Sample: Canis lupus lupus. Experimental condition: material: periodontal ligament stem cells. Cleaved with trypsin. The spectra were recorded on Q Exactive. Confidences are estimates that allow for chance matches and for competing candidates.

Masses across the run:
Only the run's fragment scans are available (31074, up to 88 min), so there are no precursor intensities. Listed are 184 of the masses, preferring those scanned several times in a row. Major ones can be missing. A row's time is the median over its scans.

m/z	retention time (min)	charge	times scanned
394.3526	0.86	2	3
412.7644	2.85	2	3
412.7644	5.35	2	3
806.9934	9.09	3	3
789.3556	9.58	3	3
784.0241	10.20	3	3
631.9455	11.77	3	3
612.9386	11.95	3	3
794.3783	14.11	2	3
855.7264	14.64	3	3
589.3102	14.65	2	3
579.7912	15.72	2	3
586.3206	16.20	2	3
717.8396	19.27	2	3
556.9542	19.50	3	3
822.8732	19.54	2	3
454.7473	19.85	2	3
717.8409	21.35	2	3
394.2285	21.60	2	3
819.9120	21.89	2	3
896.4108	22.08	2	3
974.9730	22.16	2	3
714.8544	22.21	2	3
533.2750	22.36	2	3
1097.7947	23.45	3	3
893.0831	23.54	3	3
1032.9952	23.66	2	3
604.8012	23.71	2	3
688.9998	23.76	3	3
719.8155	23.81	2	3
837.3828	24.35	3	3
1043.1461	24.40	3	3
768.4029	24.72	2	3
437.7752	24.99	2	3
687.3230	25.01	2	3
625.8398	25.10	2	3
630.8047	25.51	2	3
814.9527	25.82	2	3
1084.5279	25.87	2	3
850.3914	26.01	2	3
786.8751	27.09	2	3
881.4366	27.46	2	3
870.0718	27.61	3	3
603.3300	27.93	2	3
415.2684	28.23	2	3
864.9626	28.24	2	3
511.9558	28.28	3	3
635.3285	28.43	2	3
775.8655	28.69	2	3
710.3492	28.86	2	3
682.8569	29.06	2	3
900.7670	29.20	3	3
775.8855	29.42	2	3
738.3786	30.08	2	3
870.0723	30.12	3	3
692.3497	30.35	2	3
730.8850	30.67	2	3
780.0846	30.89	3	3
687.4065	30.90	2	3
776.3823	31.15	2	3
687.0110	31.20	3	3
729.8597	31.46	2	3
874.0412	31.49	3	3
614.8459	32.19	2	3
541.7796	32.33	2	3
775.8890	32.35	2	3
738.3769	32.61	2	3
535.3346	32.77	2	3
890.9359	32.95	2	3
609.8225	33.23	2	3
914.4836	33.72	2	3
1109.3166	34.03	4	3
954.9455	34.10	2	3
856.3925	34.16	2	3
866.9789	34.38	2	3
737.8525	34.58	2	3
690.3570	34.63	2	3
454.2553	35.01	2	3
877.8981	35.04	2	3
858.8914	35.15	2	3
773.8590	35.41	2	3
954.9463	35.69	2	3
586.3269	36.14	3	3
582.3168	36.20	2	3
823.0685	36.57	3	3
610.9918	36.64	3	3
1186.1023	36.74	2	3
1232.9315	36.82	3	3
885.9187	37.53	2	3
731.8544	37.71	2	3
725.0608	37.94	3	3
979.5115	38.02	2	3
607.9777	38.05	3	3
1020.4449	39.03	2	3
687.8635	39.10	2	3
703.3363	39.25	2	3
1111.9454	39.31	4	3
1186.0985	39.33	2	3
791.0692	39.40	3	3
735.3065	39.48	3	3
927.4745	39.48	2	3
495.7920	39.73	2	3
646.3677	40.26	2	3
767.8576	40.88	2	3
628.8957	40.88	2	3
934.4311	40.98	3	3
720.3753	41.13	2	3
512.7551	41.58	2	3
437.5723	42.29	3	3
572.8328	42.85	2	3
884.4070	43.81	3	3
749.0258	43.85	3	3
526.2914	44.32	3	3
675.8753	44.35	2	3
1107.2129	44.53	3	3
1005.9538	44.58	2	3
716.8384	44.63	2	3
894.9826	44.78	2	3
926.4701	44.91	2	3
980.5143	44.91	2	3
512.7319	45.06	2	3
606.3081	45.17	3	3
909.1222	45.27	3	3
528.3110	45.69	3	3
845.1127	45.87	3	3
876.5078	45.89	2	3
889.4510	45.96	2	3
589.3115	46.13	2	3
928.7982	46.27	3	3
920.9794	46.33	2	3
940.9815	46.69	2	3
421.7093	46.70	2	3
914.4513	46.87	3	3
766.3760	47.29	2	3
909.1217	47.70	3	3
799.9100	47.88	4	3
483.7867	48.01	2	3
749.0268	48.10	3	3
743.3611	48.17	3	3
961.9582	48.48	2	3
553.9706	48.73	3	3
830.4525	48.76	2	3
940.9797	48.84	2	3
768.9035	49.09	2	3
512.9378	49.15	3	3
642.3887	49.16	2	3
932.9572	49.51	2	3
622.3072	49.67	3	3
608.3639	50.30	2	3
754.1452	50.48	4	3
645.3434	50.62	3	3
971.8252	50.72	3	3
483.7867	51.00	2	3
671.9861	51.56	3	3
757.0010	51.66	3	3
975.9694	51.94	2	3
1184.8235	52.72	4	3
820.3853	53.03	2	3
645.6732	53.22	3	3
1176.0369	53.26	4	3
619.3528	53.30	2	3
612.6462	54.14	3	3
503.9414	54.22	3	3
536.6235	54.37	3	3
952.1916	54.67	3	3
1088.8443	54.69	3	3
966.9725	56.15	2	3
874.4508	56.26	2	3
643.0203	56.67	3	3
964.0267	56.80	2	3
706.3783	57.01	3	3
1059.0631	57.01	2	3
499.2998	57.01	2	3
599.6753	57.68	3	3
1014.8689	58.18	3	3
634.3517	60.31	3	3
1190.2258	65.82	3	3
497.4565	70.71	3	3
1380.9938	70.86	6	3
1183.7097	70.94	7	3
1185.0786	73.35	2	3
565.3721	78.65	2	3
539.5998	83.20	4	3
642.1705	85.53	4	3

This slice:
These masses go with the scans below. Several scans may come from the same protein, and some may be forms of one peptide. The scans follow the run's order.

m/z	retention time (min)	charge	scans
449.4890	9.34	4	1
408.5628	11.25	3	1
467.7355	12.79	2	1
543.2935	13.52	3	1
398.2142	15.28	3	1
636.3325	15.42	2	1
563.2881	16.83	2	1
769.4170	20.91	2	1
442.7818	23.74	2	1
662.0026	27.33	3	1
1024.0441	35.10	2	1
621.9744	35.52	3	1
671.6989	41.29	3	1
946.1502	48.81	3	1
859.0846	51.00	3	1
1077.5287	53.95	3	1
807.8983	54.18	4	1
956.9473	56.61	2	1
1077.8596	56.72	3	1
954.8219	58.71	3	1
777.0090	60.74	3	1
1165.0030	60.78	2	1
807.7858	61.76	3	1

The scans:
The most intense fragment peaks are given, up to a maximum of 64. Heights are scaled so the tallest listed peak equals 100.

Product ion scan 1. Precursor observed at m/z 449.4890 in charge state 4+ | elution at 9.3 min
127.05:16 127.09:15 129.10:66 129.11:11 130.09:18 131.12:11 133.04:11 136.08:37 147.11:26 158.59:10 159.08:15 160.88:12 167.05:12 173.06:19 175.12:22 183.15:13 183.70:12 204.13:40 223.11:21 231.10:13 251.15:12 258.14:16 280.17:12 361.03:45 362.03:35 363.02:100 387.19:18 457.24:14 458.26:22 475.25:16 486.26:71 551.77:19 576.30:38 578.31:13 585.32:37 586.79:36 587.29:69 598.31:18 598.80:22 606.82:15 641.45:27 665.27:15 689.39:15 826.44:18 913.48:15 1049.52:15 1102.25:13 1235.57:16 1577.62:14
Fragment annotation: -
Peptide matches: none found

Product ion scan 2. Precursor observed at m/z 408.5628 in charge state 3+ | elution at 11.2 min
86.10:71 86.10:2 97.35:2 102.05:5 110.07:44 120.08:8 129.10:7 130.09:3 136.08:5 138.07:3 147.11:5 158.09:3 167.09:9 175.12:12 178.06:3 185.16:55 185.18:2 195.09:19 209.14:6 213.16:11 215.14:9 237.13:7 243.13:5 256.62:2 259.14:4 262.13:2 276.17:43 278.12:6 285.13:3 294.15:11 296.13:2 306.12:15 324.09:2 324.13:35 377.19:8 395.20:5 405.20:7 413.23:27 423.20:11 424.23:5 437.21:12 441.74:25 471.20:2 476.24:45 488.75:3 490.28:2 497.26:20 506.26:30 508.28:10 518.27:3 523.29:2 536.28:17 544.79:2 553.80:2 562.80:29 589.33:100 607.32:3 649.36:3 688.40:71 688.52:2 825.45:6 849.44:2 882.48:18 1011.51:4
Fragment annotation: y1 +R = 175.12, y2 +T = 276.17, y4 +AE = 476.24, y5 +L = 589.33, y6 +V = 688.40, y7 +H = 825.45, y7(2+) = 413.23, y8 +G = 882.48, y8(2+) = 441.74, y9(2+) +E = 506.26, y10(2+) +L = 562.80, b2 +VL = 213.16, b5 +EGH = 536.28, y1-NH3 = 158.09, y2-NH3 = 259.14, y9-H2O(2+) = 497.26, y10-H2O(2+) = 553.80, b5-H2O = 518.27, a2 = 185.16, a5 = 508.28, int GH-CO = 167.09, int GH = 195.09, int HV-CO = 209.14, int LE-CO = 215.14, int HV = 237.13, int LE = 243.13, int GHV = 294.15, int EGH-H2O = 306.12, int EGH = 324.13, int EGHV = 423.20, int LEGH = 437.21, Imm-L/I = 86.10, Imm-E = 102.05, Imm-H = 110.07
Peptide matches:
1. VLEGHVLAETR	very high, 99%

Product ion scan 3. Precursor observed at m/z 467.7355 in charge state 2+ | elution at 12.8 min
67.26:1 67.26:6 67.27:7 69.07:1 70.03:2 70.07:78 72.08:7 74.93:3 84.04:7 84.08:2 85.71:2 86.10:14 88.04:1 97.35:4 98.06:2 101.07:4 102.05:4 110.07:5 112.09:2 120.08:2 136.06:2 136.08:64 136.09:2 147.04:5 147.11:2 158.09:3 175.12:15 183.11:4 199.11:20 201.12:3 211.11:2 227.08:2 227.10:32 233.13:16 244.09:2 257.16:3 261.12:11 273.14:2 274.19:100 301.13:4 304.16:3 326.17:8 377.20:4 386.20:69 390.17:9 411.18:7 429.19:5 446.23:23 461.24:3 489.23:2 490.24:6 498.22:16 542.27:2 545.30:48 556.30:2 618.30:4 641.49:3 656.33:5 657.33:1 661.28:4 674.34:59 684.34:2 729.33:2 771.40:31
Fragment annotation: y1 +R = 175.12, y2 +V = 274.19, y4 +GD = 446.23, y5 +V = 545.30, y6 +E = 674.34, y7 +P = 771.40, y7(2+) = 386.20, b2 +YP = 261.12, b3 +E = 390.17, b4 +V = 489.23, b6 +GD = 661.28, y1-NH3 = 158.09, y2-NH3 = 257.16, y6-H2O = 656.33, y7-H2O(2+) = 377.20, a2 = 233.13, a4 = 461.24, int PE-CO = 199.11, int PE = 227.10, int PEV = 326.17, int PEVGD = 498.22, Imm-P = 70.07, Imm-V = 72.08, Imm-E-H2O = 84.04, Imm-D = 88.04, Imm-E = 102.05, Imm-R-NH3 = 112.09, Imm-Y = 136.08
Peptide matches:
1. YPEVGDVR	very high, 99%

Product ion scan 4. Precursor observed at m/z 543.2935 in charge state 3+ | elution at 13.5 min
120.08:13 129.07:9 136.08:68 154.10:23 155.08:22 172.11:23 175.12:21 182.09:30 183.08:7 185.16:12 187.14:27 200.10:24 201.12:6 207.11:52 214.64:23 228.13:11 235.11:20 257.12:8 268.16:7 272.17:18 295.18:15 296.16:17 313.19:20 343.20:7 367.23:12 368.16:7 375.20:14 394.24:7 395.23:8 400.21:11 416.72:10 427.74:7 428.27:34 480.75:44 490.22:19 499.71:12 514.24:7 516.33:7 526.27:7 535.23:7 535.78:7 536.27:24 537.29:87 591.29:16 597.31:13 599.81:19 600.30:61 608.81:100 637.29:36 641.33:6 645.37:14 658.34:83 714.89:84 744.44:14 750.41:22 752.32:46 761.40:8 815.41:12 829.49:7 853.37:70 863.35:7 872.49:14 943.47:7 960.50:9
Fragment annotation: y1 +R = 175.12, y2 +P = 272.17, y3 +R = 428.27, y3(2+) = 214.64, y6 +FAD = 761.40, y7(2+) +A = 416.72, y9 +GA = 960.50, y9(2+) = 480.75, y11(2+) +QQ = 608.81, y12(2+) +V = 658.34, y13(2+) +L = 714.89, y14(2+) +A = 750.41, b2 +QA = 200.10, b3 +L = 313.19, y4-NH3 = 526.27, y5-NH3 = 597.31, y7-NH3 = 815.41, y9-NH3 = 943.47, y10-H2O(2+) = 535.78, y10-NH3(2+) = 536.27, y11-H2O(2+) = 599.81, y11-NH3(2+) = 600.30, b2-H2O = 182.09, b2-NH3 = 183.08, b3-H2O = 295.18, b3-NH3 = 296.16, b4-H2O = 394.24, b4-NH3 = 395.23, a2 = 172.11, precursor-H2O(3+) = 537.29, int GA = 129.07, int VQ = 228.13, int QQ = 257.12, Imm-F = 120.08
Peptide matches:
1. QALVQQGAAFADRPR	very high, 99%

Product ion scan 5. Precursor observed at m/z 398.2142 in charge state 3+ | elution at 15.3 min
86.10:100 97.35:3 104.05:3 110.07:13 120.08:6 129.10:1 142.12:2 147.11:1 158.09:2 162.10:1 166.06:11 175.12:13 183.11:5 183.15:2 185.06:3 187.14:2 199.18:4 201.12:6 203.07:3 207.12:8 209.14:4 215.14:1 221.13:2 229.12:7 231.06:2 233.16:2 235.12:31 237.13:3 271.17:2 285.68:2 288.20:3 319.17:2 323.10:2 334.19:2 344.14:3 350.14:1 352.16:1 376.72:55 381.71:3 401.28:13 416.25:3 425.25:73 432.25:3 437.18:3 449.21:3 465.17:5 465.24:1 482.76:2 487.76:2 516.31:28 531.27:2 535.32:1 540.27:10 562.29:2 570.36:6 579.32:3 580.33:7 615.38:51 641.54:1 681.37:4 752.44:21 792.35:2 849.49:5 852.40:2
Fragment annotation: y1 +R = 175.12, y2 +I = 288.20, y3 +I = 401.28, y4 +D = 516.31, y5 +V = 615.38, y6 +H = 752.44, y6(2+) = 376.72, y7 +P = 849.49, y7(2+) = 425.25, y8(2+) +D = 482.76, y9(2+) +D = 540.27, b2 +LD = 229.12, b3 +D = 344.14, b7 = 792.35, y1-NH3 = 158.09, y2-NH3 = 271.17, y7-H2O(2+) = 416.25, y9-H2O(2+) = 531.27, a2 = 201.12, int DD-CO = 203.07, int PH-CO = 207.12, int HV-CO = 209.14, int DD = 231.06, int PH = 235.12, int HV = 237.13, int PHV = 334.19, int DPH = 350.14, int HVD = 352.16, int DPHV = 449.21, int DDPH = 465.17, int HVDI = 465.24, int PHVDI = 562.29, Imm-L/I = 86.10, Imm-H = 110.07
Peptide matches:
1. LDDPHVDIIR	very high, 99%

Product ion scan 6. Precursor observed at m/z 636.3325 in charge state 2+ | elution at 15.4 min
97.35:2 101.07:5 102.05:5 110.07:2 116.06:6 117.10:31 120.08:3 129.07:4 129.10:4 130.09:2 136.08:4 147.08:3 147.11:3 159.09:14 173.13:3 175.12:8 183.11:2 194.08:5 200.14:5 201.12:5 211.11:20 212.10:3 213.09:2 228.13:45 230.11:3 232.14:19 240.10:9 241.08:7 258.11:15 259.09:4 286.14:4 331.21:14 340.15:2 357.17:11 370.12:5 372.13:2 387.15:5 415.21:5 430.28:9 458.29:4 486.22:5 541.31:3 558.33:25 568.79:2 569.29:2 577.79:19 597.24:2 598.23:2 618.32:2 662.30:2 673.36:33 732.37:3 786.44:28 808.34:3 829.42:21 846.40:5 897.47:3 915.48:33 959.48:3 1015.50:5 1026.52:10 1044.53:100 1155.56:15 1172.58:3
Fragment annotation: y1 +R = 175.12, y2 +G = 232.14, y3 +V = 331.21, y4 +V = 430.28, y5 +Q = 558.33, y6 +D = 673.36, y7 +L = 786.44, y8 +E = 915.48, y9 +E = 1044.53, y10 +Q = 1172.58, b2 +VQ = 228.13, b3 +E = 357.17, b4 +E = 486.22, y5-NH3 = 541.31, y8-H2O = 897.47, y9-H2O = 1026.52, y10-NH3 = 1155.56, y10-H2O(2+) = 577.79, b2-NH3 = 211.11, b3-NH3 = 340.15, a2 = 200.14, int EE-H2O = 241.08, int EE = 259.09, int QEE = 387.15, Imm-Q = 101.07, Imm-E = 102.05
Peptide matches:
1. VQEELDQVVGR	very high, 99%
Probable second peptide in the scan: EQWPNC[Carbamidomethyl]PTIK, charge 2, m/z 636.80; its peaks: y1 = 147.11, b2 = 258.11, y4 = 458.29, y5 = 618.32, y6 = 732.37, y7 = 829.42, y8 = 1015.50

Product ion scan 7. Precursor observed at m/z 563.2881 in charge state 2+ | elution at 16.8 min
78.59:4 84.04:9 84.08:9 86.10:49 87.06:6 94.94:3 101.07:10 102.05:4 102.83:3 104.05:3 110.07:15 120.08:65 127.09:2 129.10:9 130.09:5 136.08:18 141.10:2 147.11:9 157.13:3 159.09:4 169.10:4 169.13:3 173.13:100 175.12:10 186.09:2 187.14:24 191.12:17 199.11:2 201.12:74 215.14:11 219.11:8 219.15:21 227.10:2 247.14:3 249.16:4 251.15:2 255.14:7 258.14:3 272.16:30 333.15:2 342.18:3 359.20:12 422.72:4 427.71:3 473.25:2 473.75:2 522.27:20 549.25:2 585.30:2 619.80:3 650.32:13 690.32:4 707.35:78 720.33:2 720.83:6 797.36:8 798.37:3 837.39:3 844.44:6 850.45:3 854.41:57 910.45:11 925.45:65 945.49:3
Fragment annotation: y1 +R = 175.12, y3 +SP = 359.20, y4 +Y = 522.27, y6 +GQ = 707.35, y7(2+) +F = 427.71, y8 +A = 925.45, b2 +SL = 201.12, b3 +A = 272.16, y2-NH3 = 255.14, y3-NH3 = 342.18, y6-NH3 = 690.32, a2 = 173.13, int GQ = 186.09, int AF-CO = 191.12, int AF = 219.11, int FGQ = 333.15, Imm-Q-NH3 = 84.04, Imm-L/I = 86.10, Imm-Q = 101.07, Imm-F = 120.08, Imm-Y = 136.08
Peptide matches:
1. SLAFGQYSPR	very high, 99%

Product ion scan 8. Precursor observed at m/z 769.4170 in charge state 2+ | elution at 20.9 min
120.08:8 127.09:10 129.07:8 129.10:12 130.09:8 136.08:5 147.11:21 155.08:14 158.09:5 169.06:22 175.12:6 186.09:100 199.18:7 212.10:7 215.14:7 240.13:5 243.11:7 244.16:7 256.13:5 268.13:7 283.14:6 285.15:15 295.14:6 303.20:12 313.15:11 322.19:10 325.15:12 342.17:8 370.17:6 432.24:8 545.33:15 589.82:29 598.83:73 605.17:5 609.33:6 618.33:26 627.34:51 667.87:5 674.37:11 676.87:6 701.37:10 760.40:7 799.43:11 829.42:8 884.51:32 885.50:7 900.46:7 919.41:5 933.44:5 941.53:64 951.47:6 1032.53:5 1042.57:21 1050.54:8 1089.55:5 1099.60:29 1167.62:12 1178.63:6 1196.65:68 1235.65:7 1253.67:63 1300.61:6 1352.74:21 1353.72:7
Fragment annotation: y1 +K = 147.11, y3 +GV = 303.20, y4 +E = 432.24, y5 +L = 545.33, y6 +E = 674.37, y8 +PL = 884.51, y9 +G = 941.53, y10 +T = 1042.57, y11 +G = 1099.60, y12 +P = 1196.65, y12(2+) = 598.83, y13 +G = 1253.67, y13(2+) = 627.34, y14 +V = 1352.74, y14(2+) = 676.87, b2 +GQ = 186.09, b3 +V = 285.15, b4 +G = 342.17, y1-H2O = 129.10, y1-NH3 = 130.09, y12-H2O = 1178.63, y12-H2O(2+) = 589.82, y13-H2O(2+) = 618.33, y14-H2O(2+) = 667.87, b2-NH3 = 169.06, b3-NH3 = 268.13, b4-NH3 = 325.15, b12-NH3 = 1089.55, a2 = 158.09, precursor-H2O(2+) = 760.40, int GP-CO = 127.09, int GP = 155.08, int GPG = 212.10, int PGT = 256.13, int GPGT = 313.15
Peptide matches:
1. GQVGPGTGPLELEGVK	very high, 99%

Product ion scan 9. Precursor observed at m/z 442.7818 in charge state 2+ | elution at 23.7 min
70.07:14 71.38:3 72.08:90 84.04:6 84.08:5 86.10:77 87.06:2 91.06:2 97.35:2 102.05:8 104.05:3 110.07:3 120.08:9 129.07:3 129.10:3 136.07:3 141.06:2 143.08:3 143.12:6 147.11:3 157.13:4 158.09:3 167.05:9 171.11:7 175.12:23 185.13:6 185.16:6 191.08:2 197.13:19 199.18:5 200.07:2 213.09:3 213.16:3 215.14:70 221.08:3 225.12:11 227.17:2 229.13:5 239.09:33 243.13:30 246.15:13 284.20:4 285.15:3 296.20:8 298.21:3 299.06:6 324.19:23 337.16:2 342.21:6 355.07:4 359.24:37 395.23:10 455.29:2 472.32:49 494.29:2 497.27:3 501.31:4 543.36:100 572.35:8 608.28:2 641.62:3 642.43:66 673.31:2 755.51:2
Fragment annotation: y1 +R = 175.12, y2 +A = 246.15, y3 +L = 359.24, y4 +L = 472.32, y5 +A = 543.36, y6 +V = 642.43, y7 +L = 755.51, b2 +EL = 243.13, y1-NH3 = 158.09, y2-NH3 = 229.13, y4-NH3 = 455.29, b2-H2O = 225.12, b3-H2O = 324.19, b4-H2O = 395.23, a1 = 102.05, a2 = 215.14, int VA-CO = 143.12, int AL-CO = 157.13, int VA = 171.11, int AL = 185.13, int LV-CO = 185.16, int LL-CO = 199.18, int LV = 213.16, int LL = 227.17, int LVA = 284.20, int ALL = 298.21, Imm-V = 72.08, Imm-E-H2O = 84.04, Imm-L/I = 86.10
Peptide matches:
1. ELVALLAR	very high, 98%

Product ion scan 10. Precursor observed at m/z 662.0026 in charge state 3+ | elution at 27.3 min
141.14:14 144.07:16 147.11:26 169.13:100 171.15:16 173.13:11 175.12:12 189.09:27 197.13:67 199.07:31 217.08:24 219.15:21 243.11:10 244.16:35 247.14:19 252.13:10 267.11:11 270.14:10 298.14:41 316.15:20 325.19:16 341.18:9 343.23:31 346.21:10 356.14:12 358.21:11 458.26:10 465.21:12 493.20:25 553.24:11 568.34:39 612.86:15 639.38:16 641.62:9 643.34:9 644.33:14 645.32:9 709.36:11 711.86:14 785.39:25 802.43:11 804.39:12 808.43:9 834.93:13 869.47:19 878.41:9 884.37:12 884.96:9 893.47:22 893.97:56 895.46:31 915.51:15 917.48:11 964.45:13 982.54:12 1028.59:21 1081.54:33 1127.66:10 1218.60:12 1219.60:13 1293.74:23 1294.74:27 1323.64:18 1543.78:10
Fragment annotation: y1 +K = 147.11, y3 +PV = 343.23, y4 +D = 458.26, y6 +NH = 709.36, y7 +V = 808.43, y8 +S = 895.46, y9 +W = 1081.54, y11 +NQ = 1323.64, y12(2+) +V = 711.86, y13(2+) +F = 785.39, y14(2+) +V = 834.93, b2 +DT = 217.08, b3 +V = 316.15, b2-H2O = 199.07, b3-H2O = 298.14, b6-H2O = 643.34, a2 = 189.09, int VVF = 346.21
Peptide matches:
1. DTVVFVNQWSVNHDPVK	very high, 99%

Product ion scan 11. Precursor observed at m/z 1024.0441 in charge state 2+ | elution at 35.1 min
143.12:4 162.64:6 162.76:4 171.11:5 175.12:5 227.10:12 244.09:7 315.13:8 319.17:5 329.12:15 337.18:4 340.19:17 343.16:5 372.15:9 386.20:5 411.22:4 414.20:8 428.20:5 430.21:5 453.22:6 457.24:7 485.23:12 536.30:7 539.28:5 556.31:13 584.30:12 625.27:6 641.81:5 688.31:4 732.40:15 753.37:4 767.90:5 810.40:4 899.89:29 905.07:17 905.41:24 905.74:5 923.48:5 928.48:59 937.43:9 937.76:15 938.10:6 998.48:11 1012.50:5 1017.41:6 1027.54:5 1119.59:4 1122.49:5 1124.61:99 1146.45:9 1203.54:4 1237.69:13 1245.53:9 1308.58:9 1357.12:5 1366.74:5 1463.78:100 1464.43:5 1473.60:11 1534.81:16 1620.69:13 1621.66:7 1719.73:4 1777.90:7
Fragment annotation: y1 +R = 175.12, y3 +GS = 319.17, y10 = 928.48, y11 +V = 1027.54, y12 +P = 1124.61, y13 +L = 1237.69, y14 +E = 1366.74, y15 +P = 1463.78, y15(2+) = 732.40, y16 +A = 1534.81, y16(2+) = 767.90, y19 +N[Deamidated]GA = 1777.90, b2 +GI = 171.11, b7 = 584.30, b9 +PE = 810.40, b10 +L = 923.48, b12 +PV = 1119.59, a2 = 143.12, a7 = 556.31, int PE = 227.10, int N[Deamidated]GA = 244.09, int N[Deamidated]GAA = 315.13, int PEL = 340.19, int VN[Deamidated]GA = 343.16, int APEL = 411.22, int PELPV = 536.30, int PVPTSG = 539.28
Peptide matches:
1. GIVN[Deamidated]GAAPELPVPTSGPVAGSR	high, 95%

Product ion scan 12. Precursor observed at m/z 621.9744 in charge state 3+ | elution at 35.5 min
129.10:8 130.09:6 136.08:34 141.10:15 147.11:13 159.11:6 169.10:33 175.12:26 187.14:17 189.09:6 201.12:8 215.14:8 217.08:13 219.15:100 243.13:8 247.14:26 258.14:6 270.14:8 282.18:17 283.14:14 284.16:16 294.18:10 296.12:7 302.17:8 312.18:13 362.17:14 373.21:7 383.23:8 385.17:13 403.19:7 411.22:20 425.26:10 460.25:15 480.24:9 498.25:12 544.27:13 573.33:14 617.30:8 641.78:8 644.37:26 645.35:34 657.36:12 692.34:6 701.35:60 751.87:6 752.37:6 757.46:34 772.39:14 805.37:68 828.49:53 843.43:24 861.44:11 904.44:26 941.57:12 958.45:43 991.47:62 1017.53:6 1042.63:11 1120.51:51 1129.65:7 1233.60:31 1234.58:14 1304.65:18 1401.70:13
Fragment annotation: y1 +R = 175.12, y2 +H = 312.18, y3 +L = 425.26, y5 +GY = 645.35, y6 +C[Carbamidomethyl] = 805.37, y6(2+) = 403.19, y7 +V = 904.44, y8 +S = 991.47, y9 +E = 1120.51, y10 +L = 1233.60, y10(2+) = 617.30, y11 +A = 1304.65, y12 +P = 1401.70, y12(2+) = 701.35, y13(2+) +T = 751.87, b2 +FV = 247.14, b3 +D = 362.17, y12-H2O(2+) = 692.34, a2 = 219.15, int PA-CO = 141.10, int PA = 169.10, int DT-CO = 189.09, int LE-CO = 215.14, int DT = 217.08, int LE = 243.13, int TPA = 270.14, int PAL = 282.18, int TPAL = 383.23, int DTPA = 385.17, int PALE = 411.22, int PALES = 498.25, Imm-Y = 136.08, y13(2+) 13C = 752.37
Peptide matches:
1. FVDTPALESVC[Carbamidomethyl]GYLHR	very high, 99%

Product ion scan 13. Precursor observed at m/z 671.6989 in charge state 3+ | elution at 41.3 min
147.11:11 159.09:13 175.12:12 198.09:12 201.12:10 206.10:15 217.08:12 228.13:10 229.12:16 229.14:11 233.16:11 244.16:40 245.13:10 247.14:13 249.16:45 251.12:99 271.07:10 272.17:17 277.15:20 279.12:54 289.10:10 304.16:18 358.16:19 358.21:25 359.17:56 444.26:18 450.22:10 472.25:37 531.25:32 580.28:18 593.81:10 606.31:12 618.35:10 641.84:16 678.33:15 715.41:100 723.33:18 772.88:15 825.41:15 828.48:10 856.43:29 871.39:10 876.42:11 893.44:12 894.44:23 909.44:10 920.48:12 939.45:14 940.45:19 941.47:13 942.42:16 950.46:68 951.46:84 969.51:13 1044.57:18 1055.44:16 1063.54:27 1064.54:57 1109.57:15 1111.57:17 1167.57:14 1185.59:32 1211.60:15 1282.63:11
Fragment annotation: y1 +K = 147.11, y2 +P = 244.16, y5 +FNL = 618.35, y6 +P = 715.41, y6(2+) = 358.21, y9 +SEI = 1044.57, b2 +LY = 277.15, b7 = 856.43, b8 +L = 969.51, b10 +SE = 1185.59, b10-H2O = 1167.57, a2 = 249.16, int PFN = 359.17, int IPFN = 472.25
Peptide matches:
1. LYLSHNQLSEIPFNLPK	very high, 99%

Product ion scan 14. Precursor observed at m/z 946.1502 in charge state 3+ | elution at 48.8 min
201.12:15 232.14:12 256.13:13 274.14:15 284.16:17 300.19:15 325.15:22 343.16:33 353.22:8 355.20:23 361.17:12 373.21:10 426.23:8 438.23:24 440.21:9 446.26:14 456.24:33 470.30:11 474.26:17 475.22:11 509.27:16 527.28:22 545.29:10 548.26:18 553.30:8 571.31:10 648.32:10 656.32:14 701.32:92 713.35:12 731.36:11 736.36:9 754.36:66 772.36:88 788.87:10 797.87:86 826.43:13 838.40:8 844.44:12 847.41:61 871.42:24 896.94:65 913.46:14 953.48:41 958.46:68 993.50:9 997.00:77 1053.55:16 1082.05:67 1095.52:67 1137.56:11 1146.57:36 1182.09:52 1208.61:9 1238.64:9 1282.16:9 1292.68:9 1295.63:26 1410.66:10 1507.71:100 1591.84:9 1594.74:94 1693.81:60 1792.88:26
Fragment annotation: y2 +GR = 232.14, y4 +NE = 475.22, y6 +PE = 701.32, y7 +A = 772.36, y8 +V = 871.42, y9 +S = 958.46, y10 +H = 1095.52, y10(2+) = 548.26, y11 +I = 1208.61, y12 +S = 1295.63, y12(2+) = 648.32, y13 +D = 1410.66, y14 +P = 1507.71, y14(2+) = 754.36, y15 +S = 1594.74, y15(2+) = 797.87, y16 +V = 1693.81, y16(2+) = 847.41, y17 +V = 1792.88, y17(2+) = 896.94, y18(2+) +L = 953.48, y19(2+) +S = 997.00, y20(2+) +L = 1053.55, y21(2+) +G = 1082.05, y22(2+) +E = 1146.57, y23(2+) +A = 1182.09, y25(2+) +SL = 1282.16, b3 +TAT = 274.14, b4 +S = 361.17, b5 +L = 474.26, b6 +A = 545.29, b8 +EG = 731.36, b9 +L = 844.44, b25(2+) = 1238.64, y15-H2O(2+) = 788.87, y16-H2O(2+) = 838.40, y22-H2O(2+) = 1137.56, b3-H2O = 256.13, b4-H2O = 343.16, b5-H2O = 456.24, b6-H2O = 527.28, b7-H2O = 656.32, b8-H2O = 713.35, b9-H2O = 826.43, b10-H2O = 913.46, a5 = 446.26, int SL = 201.12, int VSP = 284.16, int SLV = 300.19, int SVAP = 355.20, int ATSL = 373.21
Peptide matches:
1. TATSLAEGLSLVVSPDSIHSVAPENEGR	very high, 99%

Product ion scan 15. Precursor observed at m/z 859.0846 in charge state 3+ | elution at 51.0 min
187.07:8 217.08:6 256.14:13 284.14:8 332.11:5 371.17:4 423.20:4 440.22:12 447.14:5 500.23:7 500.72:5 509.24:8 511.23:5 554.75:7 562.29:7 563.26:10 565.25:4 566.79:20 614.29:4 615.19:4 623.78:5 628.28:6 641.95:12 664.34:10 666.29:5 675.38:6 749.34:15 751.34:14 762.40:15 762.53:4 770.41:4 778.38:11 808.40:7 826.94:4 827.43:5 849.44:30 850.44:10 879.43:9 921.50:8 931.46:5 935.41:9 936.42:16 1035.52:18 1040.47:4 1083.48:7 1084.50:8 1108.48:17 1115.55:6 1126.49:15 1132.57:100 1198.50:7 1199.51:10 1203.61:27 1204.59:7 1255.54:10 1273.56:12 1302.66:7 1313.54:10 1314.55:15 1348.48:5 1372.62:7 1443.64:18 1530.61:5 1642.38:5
Fragment annotation: y5 = 562.29, y6 +L = 675.38, y7 +S = 762.40, y8 +S = 849.44, y9 +W = 1035.52, y10 +P = 1132.57, y10(2+) = 566.79, y11 +A = 1203.61, y12 +V = 1302.66, b4 = 423.20, b6 +QI = 664.34, b7 +N = 778.38, b8 +T = 879.43, b8(2+) = 440.22, b10 +C[Carbamidomethyl]S = 1126.49, b11 +F = 1273.56, b12 +V = 1372.62, b13 +A = 1443.64, y10-NH3 = 1115.55, b9-H2O(2+) = 511.23, b10-H2O = 1108.48, b10-H2O(2+) = 554.75, b11-H2O = 1255.54, b11-H2O(2+) = 628.28, int PW-CO = 256.14, int PW = 284.14, int PWS = 371.17
Peptide matches:
1. DGHLQINTC[Carbamidomethyl]SFVAPWSSLSTAQR	very high, 99%

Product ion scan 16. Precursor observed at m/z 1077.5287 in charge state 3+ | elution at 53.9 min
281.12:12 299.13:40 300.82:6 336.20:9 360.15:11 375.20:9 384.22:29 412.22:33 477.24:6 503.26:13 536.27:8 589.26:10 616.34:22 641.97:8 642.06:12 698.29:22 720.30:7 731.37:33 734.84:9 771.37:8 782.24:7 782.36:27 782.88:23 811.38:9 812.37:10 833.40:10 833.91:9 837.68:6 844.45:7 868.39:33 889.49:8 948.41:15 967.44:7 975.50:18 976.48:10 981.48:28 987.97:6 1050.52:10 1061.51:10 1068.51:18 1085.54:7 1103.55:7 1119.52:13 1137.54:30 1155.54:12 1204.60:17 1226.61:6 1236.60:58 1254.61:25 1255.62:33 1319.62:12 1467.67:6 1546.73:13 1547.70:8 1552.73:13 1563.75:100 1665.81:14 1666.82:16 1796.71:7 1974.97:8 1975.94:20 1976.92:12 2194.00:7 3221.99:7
Fragment annotation: y3 +NNK = 375.20, y4 +Q = 503.26, y5 +L = 616.34, y6 +D = 731.37, y7 +I = 844.45, y8 +M = 975.50, y9 +Q = 1103.55, y10 +T = 1204.60, y11 +D = 1319.62, y13 +PF = 1563.75, y13(2+) = 782.36, y17 = 1974.97, y17(2+) = 987.97, b3 +VVH = 336.20, b6 +C[Carbamidomethyl]SD = 698.29, b7 +L = 811.38, b8 +G = 868.39, b9 +L = 981.48, b10 +S = 1068.51, b11 +S = 1155.54, b12 +V = 1254.61, b15 +PSN = 1552.73, b16 +I = 1665.81, y9-H2O = 1085.54, y13-NH3 = 1546.73, b10-H2O = 1050.52, b11-H2O = 1137.54, b12-H2O = 1236.60, a12 = 1226.61, int PSN-H2O = 281.12, int PSN = 299.13, int PFD = 360.15, int PSNI = 412.22, int PFDTQ = 589.26, int PFDTQM = 720.30, b12 13C = 1255.62, b16 13C = 1666.82
Peptide matches:
1. VVHC[Carbamidomethyl]SDLGLSSVPSNIPFDTQMIDLQNNK as its M+2 isotope	very high, 99%

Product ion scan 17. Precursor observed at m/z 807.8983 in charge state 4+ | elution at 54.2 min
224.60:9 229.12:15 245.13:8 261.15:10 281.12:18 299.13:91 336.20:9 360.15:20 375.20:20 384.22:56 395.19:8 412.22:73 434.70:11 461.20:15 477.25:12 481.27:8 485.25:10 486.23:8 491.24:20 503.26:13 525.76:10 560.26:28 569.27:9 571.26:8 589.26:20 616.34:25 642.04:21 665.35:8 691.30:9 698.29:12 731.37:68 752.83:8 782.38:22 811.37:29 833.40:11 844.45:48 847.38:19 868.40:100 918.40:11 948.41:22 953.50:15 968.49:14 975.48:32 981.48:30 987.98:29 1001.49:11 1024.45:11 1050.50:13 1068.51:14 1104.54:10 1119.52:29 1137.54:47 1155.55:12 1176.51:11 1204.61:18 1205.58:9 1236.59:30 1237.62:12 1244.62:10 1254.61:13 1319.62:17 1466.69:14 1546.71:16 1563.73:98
Fragment annotation: y2 +NK = 261.15, y3 +N = 375.20, y4 +Q = 503.26, y5 +L = 616.34, y6 +D = 731.37, y7 +I = 844.45, y8 +M = 975.48, y10 +TQ = 1204.61, y11 +D = 1319.62, y12 +F = 1466.69, y13 +P = 1563.73, y13(2+) = 782.38, y17(2+) = 987.98, b3 +VVH = 336.20, b6 +C[Carbamidomethyl]SD = 698.29, b7 +L = 811.37, b8 +G = 868.40, b8(2+) = 434.70, b9 +L = 981.48, b9(2+) = 491.24, b10 +S = 1068.51, b11 +S = 1155.55, b12 +V = 1254.61, y4-H2O = 485.25, y4-NH3 = 486.23, y13-NH3 = 1546.71, b10-H2O = 1050.50, b10-H2O(2+) = 525.76, b11-H2O = 1137.54, b11-H2O(2+) = 569.27, b12-H2O = 1236.59, int DL = 229.12, int PF = 245.13, int PSN-H2O = 281.12, int PSN = 299.13, int PFD = 360.15, int PSNI = 412.22, int PFDT = 461.20, int PFDTQ = 589.26
Peptide matches:
1. VVHC[Carbamidomethyl]SDLGLSSVPSNIPFDTQMIDLQNNK	very high, 99%

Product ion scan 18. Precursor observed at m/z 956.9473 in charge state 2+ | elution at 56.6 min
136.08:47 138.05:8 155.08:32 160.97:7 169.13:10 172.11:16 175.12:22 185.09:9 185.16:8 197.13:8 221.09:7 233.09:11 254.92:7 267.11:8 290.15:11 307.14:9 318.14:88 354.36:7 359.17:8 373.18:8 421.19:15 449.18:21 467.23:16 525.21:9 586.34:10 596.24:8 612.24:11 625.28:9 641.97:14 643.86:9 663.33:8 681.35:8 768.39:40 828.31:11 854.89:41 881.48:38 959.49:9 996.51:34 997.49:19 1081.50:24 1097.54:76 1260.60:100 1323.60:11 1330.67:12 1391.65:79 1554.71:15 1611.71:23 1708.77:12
Fragment annotation: y1 +R = 175.12, y3 +YE = 467.23, y5 +TI = 681.35, y6 +S = 768.39, y7 +L = 881.48, y8 +D = 996.51, y9 +T = 1097.54, y10 +Y = 1260.60, y11 +M = 1391.65, y12 +Y = 1554.71, y13 +G = 1611.71, y14 +P = 1708.77, y14(2+) = 854.89, b4 = 359.17, int PG = 155.08, int GY = 221.09, int PGY = 318.14, int PGYM = 449.18, int PGYMY = 612.24, Imm-Y = 136.08
Peptide matches:
1. GFPGYMYTDLSTIYER	very high, 99%

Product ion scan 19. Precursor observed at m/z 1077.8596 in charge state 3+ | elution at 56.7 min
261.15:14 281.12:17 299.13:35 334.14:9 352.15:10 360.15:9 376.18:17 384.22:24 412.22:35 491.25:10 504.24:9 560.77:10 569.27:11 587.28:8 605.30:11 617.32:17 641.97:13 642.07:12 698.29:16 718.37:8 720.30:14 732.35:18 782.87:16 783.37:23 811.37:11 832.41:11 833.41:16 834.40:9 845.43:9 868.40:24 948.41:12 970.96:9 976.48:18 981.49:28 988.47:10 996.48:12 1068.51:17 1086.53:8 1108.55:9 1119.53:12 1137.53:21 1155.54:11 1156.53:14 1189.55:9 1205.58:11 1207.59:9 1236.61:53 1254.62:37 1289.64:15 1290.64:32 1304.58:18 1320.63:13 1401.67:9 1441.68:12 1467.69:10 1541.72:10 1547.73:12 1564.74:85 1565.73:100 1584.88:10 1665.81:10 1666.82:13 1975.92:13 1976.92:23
Fragment annotation: y2 +NK = 261.15, y3 +N[Deamidated] = 376.18, y4 +Q = 504.24, y5 +L = 617.32, y6 +D = 732.35, y7 +I = 845.43, y8 +M = 976.48, y10 +TQ = 1205.58, y11 +D = 1320.63, y12 +F = 1467.69, y13 +P = 1564.74, y13(2+) = 782.87, y17 = 1975.92, y17(2+) = 988.47, y28(2+) = 1565.73, b6 = 698.29, b7 +L = 811.37, b8 +G = 868.40, b9 +L = 981.49, b9(2+) = 491.25, b10 +S = 1068.51, b11 +S = 1155.54, b12 +V = 1254.62, b16 = 1665.81, b16(2+) = 833.41, y9-H2O = 1086.53, y13-NH3 = 1547.73, b11-H2O = 1137.53, b11-H2O(2+) = 569.27, b12-H2O = 1236.61, int PSN-H2O = 281.12, int PSN = 299.13, int PFD = 360.15, int PSNI = 412.22, int PFDTQM = 720.30, y13(2+) 13C = 783.37, b11 13C = 1156.53, b16 13C = 1666.82, y17 13C = 1976.92
Peptide matches:
1. VVHC[Carbamidomethyl]SDLGLSSVPSNIPFDTQMIDLQN[Deamidated]NK as its M+2 isotope	high, 85%

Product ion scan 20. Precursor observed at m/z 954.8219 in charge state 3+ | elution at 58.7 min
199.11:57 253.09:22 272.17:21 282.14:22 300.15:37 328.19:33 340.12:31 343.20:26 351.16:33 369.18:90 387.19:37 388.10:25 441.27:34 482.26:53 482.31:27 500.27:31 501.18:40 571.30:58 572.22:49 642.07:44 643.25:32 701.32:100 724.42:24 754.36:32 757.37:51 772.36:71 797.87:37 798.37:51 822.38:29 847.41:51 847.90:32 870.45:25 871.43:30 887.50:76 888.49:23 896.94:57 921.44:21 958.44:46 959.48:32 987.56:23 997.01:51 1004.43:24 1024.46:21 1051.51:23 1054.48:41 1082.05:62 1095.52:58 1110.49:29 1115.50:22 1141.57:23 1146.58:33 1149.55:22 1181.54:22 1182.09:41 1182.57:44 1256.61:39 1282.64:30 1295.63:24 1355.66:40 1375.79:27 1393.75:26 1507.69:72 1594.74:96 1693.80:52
Relative to scan 14, the neutral mass is about 26.02 Da heavier. Recurring here: that scan's y15(2+), y16, y16(2+), y17(2+), y19(2+), y21(2+), y22(2+) and y23(2+). Moved by the same mass: that scan's b3 to 300.15, b4 to 387.19, b5 to 500.27, b6 to 571.30, b8 to 757.37.
Fragment annotation: y6 = 701.32, y6(2+) = 351.16, y7 +A = 772.36, y8 +V = 871.43, y9 +S = 958.44, y10 +H = 1095.52, y12 +SI = 1295.63, y14 +PD = 1507.69, y14(2+) = 754.36, y15 +S = 1594.74, y15(2+) = 797.87, y16 +V = 1693.80, y16(2+) = 847.41, y17(2+) +V = 896.94, y19(2+) +SL = 997.01, y21(2+) +GL = 1082.05, y22(2+) +E = 1146.58, y23(2+) +A = 1182.09, b2 +[Delta:H(2)C(2)]-TA = 199.11, b3 +T = 300.15, b4 +S = 387.19, b5 +L = 500.27, b6 +A = 571.30, b8 +EG = 757.37, b9 +L = 870.45, b3-H2O = 282.14, b4-H2O = 369.18, b5-H2O = 482.26, a3 = 272.17, y15(2+) 13C = 798.37
Peptide matches:
1. [Delta:H(2)C(2)]-TATSLAEGLSLVVSPDSIHSVAPENEGR	high, 90%

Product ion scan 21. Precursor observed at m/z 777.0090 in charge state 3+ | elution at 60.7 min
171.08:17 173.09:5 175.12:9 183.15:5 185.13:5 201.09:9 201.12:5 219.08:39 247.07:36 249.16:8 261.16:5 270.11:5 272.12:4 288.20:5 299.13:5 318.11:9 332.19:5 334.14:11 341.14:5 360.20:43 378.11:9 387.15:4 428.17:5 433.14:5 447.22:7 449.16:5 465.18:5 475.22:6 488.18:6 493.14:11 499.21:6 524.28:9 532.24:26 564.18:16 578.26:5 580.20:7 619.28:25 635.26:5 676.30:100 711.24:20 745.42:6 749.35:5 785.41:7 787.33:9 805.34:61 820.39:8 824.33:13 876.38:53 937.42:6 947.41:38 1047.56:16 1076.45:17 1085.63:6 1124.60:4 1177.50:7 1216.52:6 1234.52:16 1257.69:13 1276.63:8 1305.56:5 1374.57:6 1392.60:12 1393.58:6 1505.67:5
Fragment annotation: y1 +R = 175.12, y4 +GGA = 360.20, y5 +D = 475.22, y6 +G = 532.24, y7 +S = 619.28, y8 +G = 676.30, y9 +E = 805.34, y10 +A = 876.38, y11 +A = 947.41, y12 +E = 1076.45, y13 +T = 1177.50, y14 +G = 1234.52, y15 +A = 1305.56, y16 +S = 1392.60, y17 +L = 1505.67, b2 +DM = 247.07, b3 +M = 378.11, b4 +D = 493.14, b5 +A = 564.18, b6 +F = 711.24, b7 +I = 824.33, b8 +L = 937.42, y9-H2O = 787.33, y16-H2O = 1374.57, a2 = 219.08, int EA-CO = 173.09, int EA = 201.09, int LS = 201.12, int FI = 261.16, int EAA = 272.12, int MDA = 318.11, int AFI = 332.19, int DAF = 334.14, int DAFI = 447.22, int MDAF = 465.18
Peptide matches:
1. DMMDAFILSAGTEAAEGSGDGGAR	very high, 99%

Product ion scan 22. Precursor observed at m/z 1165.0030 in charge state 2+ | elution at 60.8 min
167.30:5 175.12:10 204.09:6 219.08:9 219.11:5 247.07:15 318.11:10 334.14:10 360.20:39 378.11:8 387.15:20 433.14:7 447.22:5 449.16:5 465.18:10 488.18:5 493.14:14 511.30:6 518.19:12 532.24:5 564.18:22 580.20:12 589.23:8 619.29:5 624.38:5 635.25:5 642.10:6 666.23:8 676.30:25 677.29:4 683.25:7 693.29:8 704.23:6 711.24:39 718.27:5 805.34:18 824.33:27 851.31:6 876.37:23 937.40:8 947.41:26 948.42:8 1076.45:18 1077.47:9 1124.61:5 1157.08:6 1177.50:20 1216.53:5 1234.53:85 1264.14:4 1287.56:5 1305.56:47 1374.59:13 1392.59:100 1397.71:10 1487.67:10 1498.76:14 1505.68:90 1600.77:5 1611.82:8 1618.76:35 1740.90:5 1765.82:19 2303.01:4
The same neutral mass as scan 21, at another charge and at about the same time. The peaks in common include scan 21's y10, y11, y12, y13, y14, y15, y16 and y17.
Fragment annotation: y1 +R = 175.12, y4 +GGA = 360.20, y6 +GD = 532.24, y8 +GS = 676.30, y9 +E = 805.34, y10 +A = 876.37, y11 +A = 947.41, y12 +E = 1076.45, y13 +T = 1177.50, y14 +G = 1234.53, y15 +A = 1305.56, y16 +S = 1392.59, y17 +L = 1505.68, y18 +I = 1618.76, y19 +F = 1765.82, b2 +DM = 247.07, b3 +M = 378.11, b4 +D = 493.14, b5 +A = 564.18, b6 +F = 711.24, b7 +I = 824.33, b8 +L = 937.40, y15-H2O = 1287.56, y16-H2O = 1374.59, y17-H2O = 1487.67, b10-H2O = 1077.47, a2 = 219.08, a6 = 683.25, int AF = 219.11, int MDA = 318.11, int DAF = 334.14, int DAFI = 447.22, int MDAF = 465.18
Peptide matches:
1. DMMDAFILSAGTEAAEGSGDGGAR	very high, 99%

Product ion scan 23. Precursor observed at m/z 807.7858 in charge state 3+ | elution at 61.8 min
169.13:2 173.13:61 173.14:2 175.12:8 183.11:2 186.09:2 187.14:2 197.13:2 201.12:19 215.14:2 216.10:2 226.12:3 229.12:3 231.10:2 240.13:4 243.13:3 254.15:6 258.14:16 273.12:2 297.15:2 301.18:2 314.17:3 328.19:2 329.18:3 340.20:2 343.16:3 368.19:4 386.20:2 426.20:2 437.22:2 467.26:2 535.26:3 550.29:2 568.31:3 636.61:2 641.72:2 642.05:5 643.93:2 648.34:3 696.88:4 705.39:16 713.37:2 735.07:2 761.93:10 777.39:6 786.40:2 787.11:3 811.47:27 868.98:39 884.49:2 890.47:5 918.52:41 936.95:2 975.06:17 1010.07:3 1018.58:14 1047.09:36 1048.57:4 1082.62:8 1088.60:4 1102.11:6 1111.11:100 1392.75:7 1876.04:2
Fragment annotation: y1 +R = 175.12, y11(2+) = 705.39, y12(2+) +L = 761.93, y13(2+) +V = 811.47, y14(2+) +D = 868.98, y15(2+) +V = 918.52, y16(2+) +L = 975.06, y17(2+) +S = 1018.58, y18(2+) +G = 1047.09, y20(2+) +GA = 1111.11, b2 +TV = 201.12, b3 +G = 258.14, b4 +A = 329.18, b5 +G = 386.20, y11-NH3 = 1392.75, y11-NH3(2+) = 696.88, y20-H2O(2+) = 1102.11, b2-H2O = 183.11, b3-H2O = 240.13, b5-H2O = 368.19, b7-H2O = 568.31, a2 = 173.13, a4 = 301.18, int PV-CO = 169.13, int GAG = 186.09, int PV = 197.13, int AGS = 216.10, int GAGS = 273.12, int VDV = 314.17, int LVD = 328.19
Peptide matches:
1. TVGAGSLVDVLPWLQRFPNPVR	very high, 99%

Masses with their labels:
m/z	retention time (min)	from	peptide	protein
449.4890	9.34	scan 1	unknown	-
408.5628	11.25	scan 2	VLEGHVLAETR	CYP1B1
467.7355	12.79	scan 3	YPEVGDVR	TMEM43
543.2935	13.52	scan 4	QALVQQGAAFADRPR	CYP1B1
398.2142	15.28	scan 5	LDDPHVDIIR	TMEM43
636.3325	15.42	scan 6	VQEELDQVVGR	CYP1B1
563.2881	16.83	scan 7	SLAFGQYSPR	CYP1B1
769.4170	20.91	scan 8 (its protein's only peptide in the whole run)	GQVGPGTGPLELEGVK	VASN (rests on one peptide)
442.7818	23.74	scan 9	ELVALLAR	CYP1B1
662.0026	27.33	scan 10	DTVVFVNQWSVNHDPVK	CYP1B1
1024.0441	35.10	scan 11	GIVN[Deamidated]GAAPELPVPTSGPVAGSR	ATP6V1B2
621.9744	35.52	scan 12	FVDTPALESVC[Carbamidomethyl]GYLHR	TIMP1
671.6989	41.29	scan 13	LYLSHNQLSEIPFNLPK	ASPN
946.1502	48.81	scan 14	TATSLAEGLSLVVSPDSIHSVAPENEGR	TMEM43
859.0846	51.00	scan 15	DGHLQINTC[Carbamidomethyl]SFVAPWSSLSTAQR	TIMP1
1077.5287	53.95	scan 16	VVHC[Carbamidomethyl]SDLGLSSVPSNIPFDTQMIDLQNNK as its M+2 isotope	ASPN
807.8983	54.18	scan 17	VVHC[Carbamidomethyl]SDLGLSSVPSNIPFDTQMIDLQNNK	ASPN
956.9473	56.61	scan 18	GFPGYMYTDLSTIYER	ATP6V1B2
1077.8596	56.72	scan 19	VVHC[Carbamidomethyl]SDLGLSSVPSNIPFDTQMIDLQN[Deamidated]NK as its M+2 isotope	ASPN
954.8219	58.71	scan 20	[Delta:H(2)C(2)]-TATSLAEGLSLVVSPDSIHSVAPENEGR	TMEM43
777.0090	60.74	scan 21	DMMDAFILSAGTEAAEGSGDGGAR	CYP1B1
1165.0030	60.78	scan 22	DMMDAFILSAGTEAAEGSGDGGAR	CYP1B1
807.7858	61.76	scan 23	TVGAGSLVDVLPWLQRFPNPVR	CYP1B1

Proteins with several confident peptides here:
- Scans 2, 4, 6, 7, 9, 10, 21, 22 and 23: 8 peptides of Cytochrome P450 family 1 subfamily B member 1 (CYP1B1, A0A8C0TQT8). These scans cover residues 105-119, 131-140, 165-183, 234-255, 291-314, 356-366 and 417-433 of its 543 residues.
- Scans 3, 5, 14 and 20: 3 peptides of Transmembrane protein 43 (TMEM43, A0A8C0Z0J0). These scans cover residues 60-87, 240-249 and 262-269 of its 429 residues.
- Scans 11 and 18: 2 peptides of Vacuolar proton pump subunit B (ATP6V1B2, A0A8C0PWY1). These scans cover residues 8-29 and 322-337 of its 511 residues.
- Scans 12 and 15: 2 peptides of Metalloproteinase inhibitor 1 (TIMP1, P81546). These scans cover residues 83-98 and 114-136 of its 207 residues.
- Scans 13, 16, 17 and 19: 2 peptides of Asporin (ASPN, A0A8C0M5A4). These scans cover residues 77-105 and 147-163 of its 372 residues.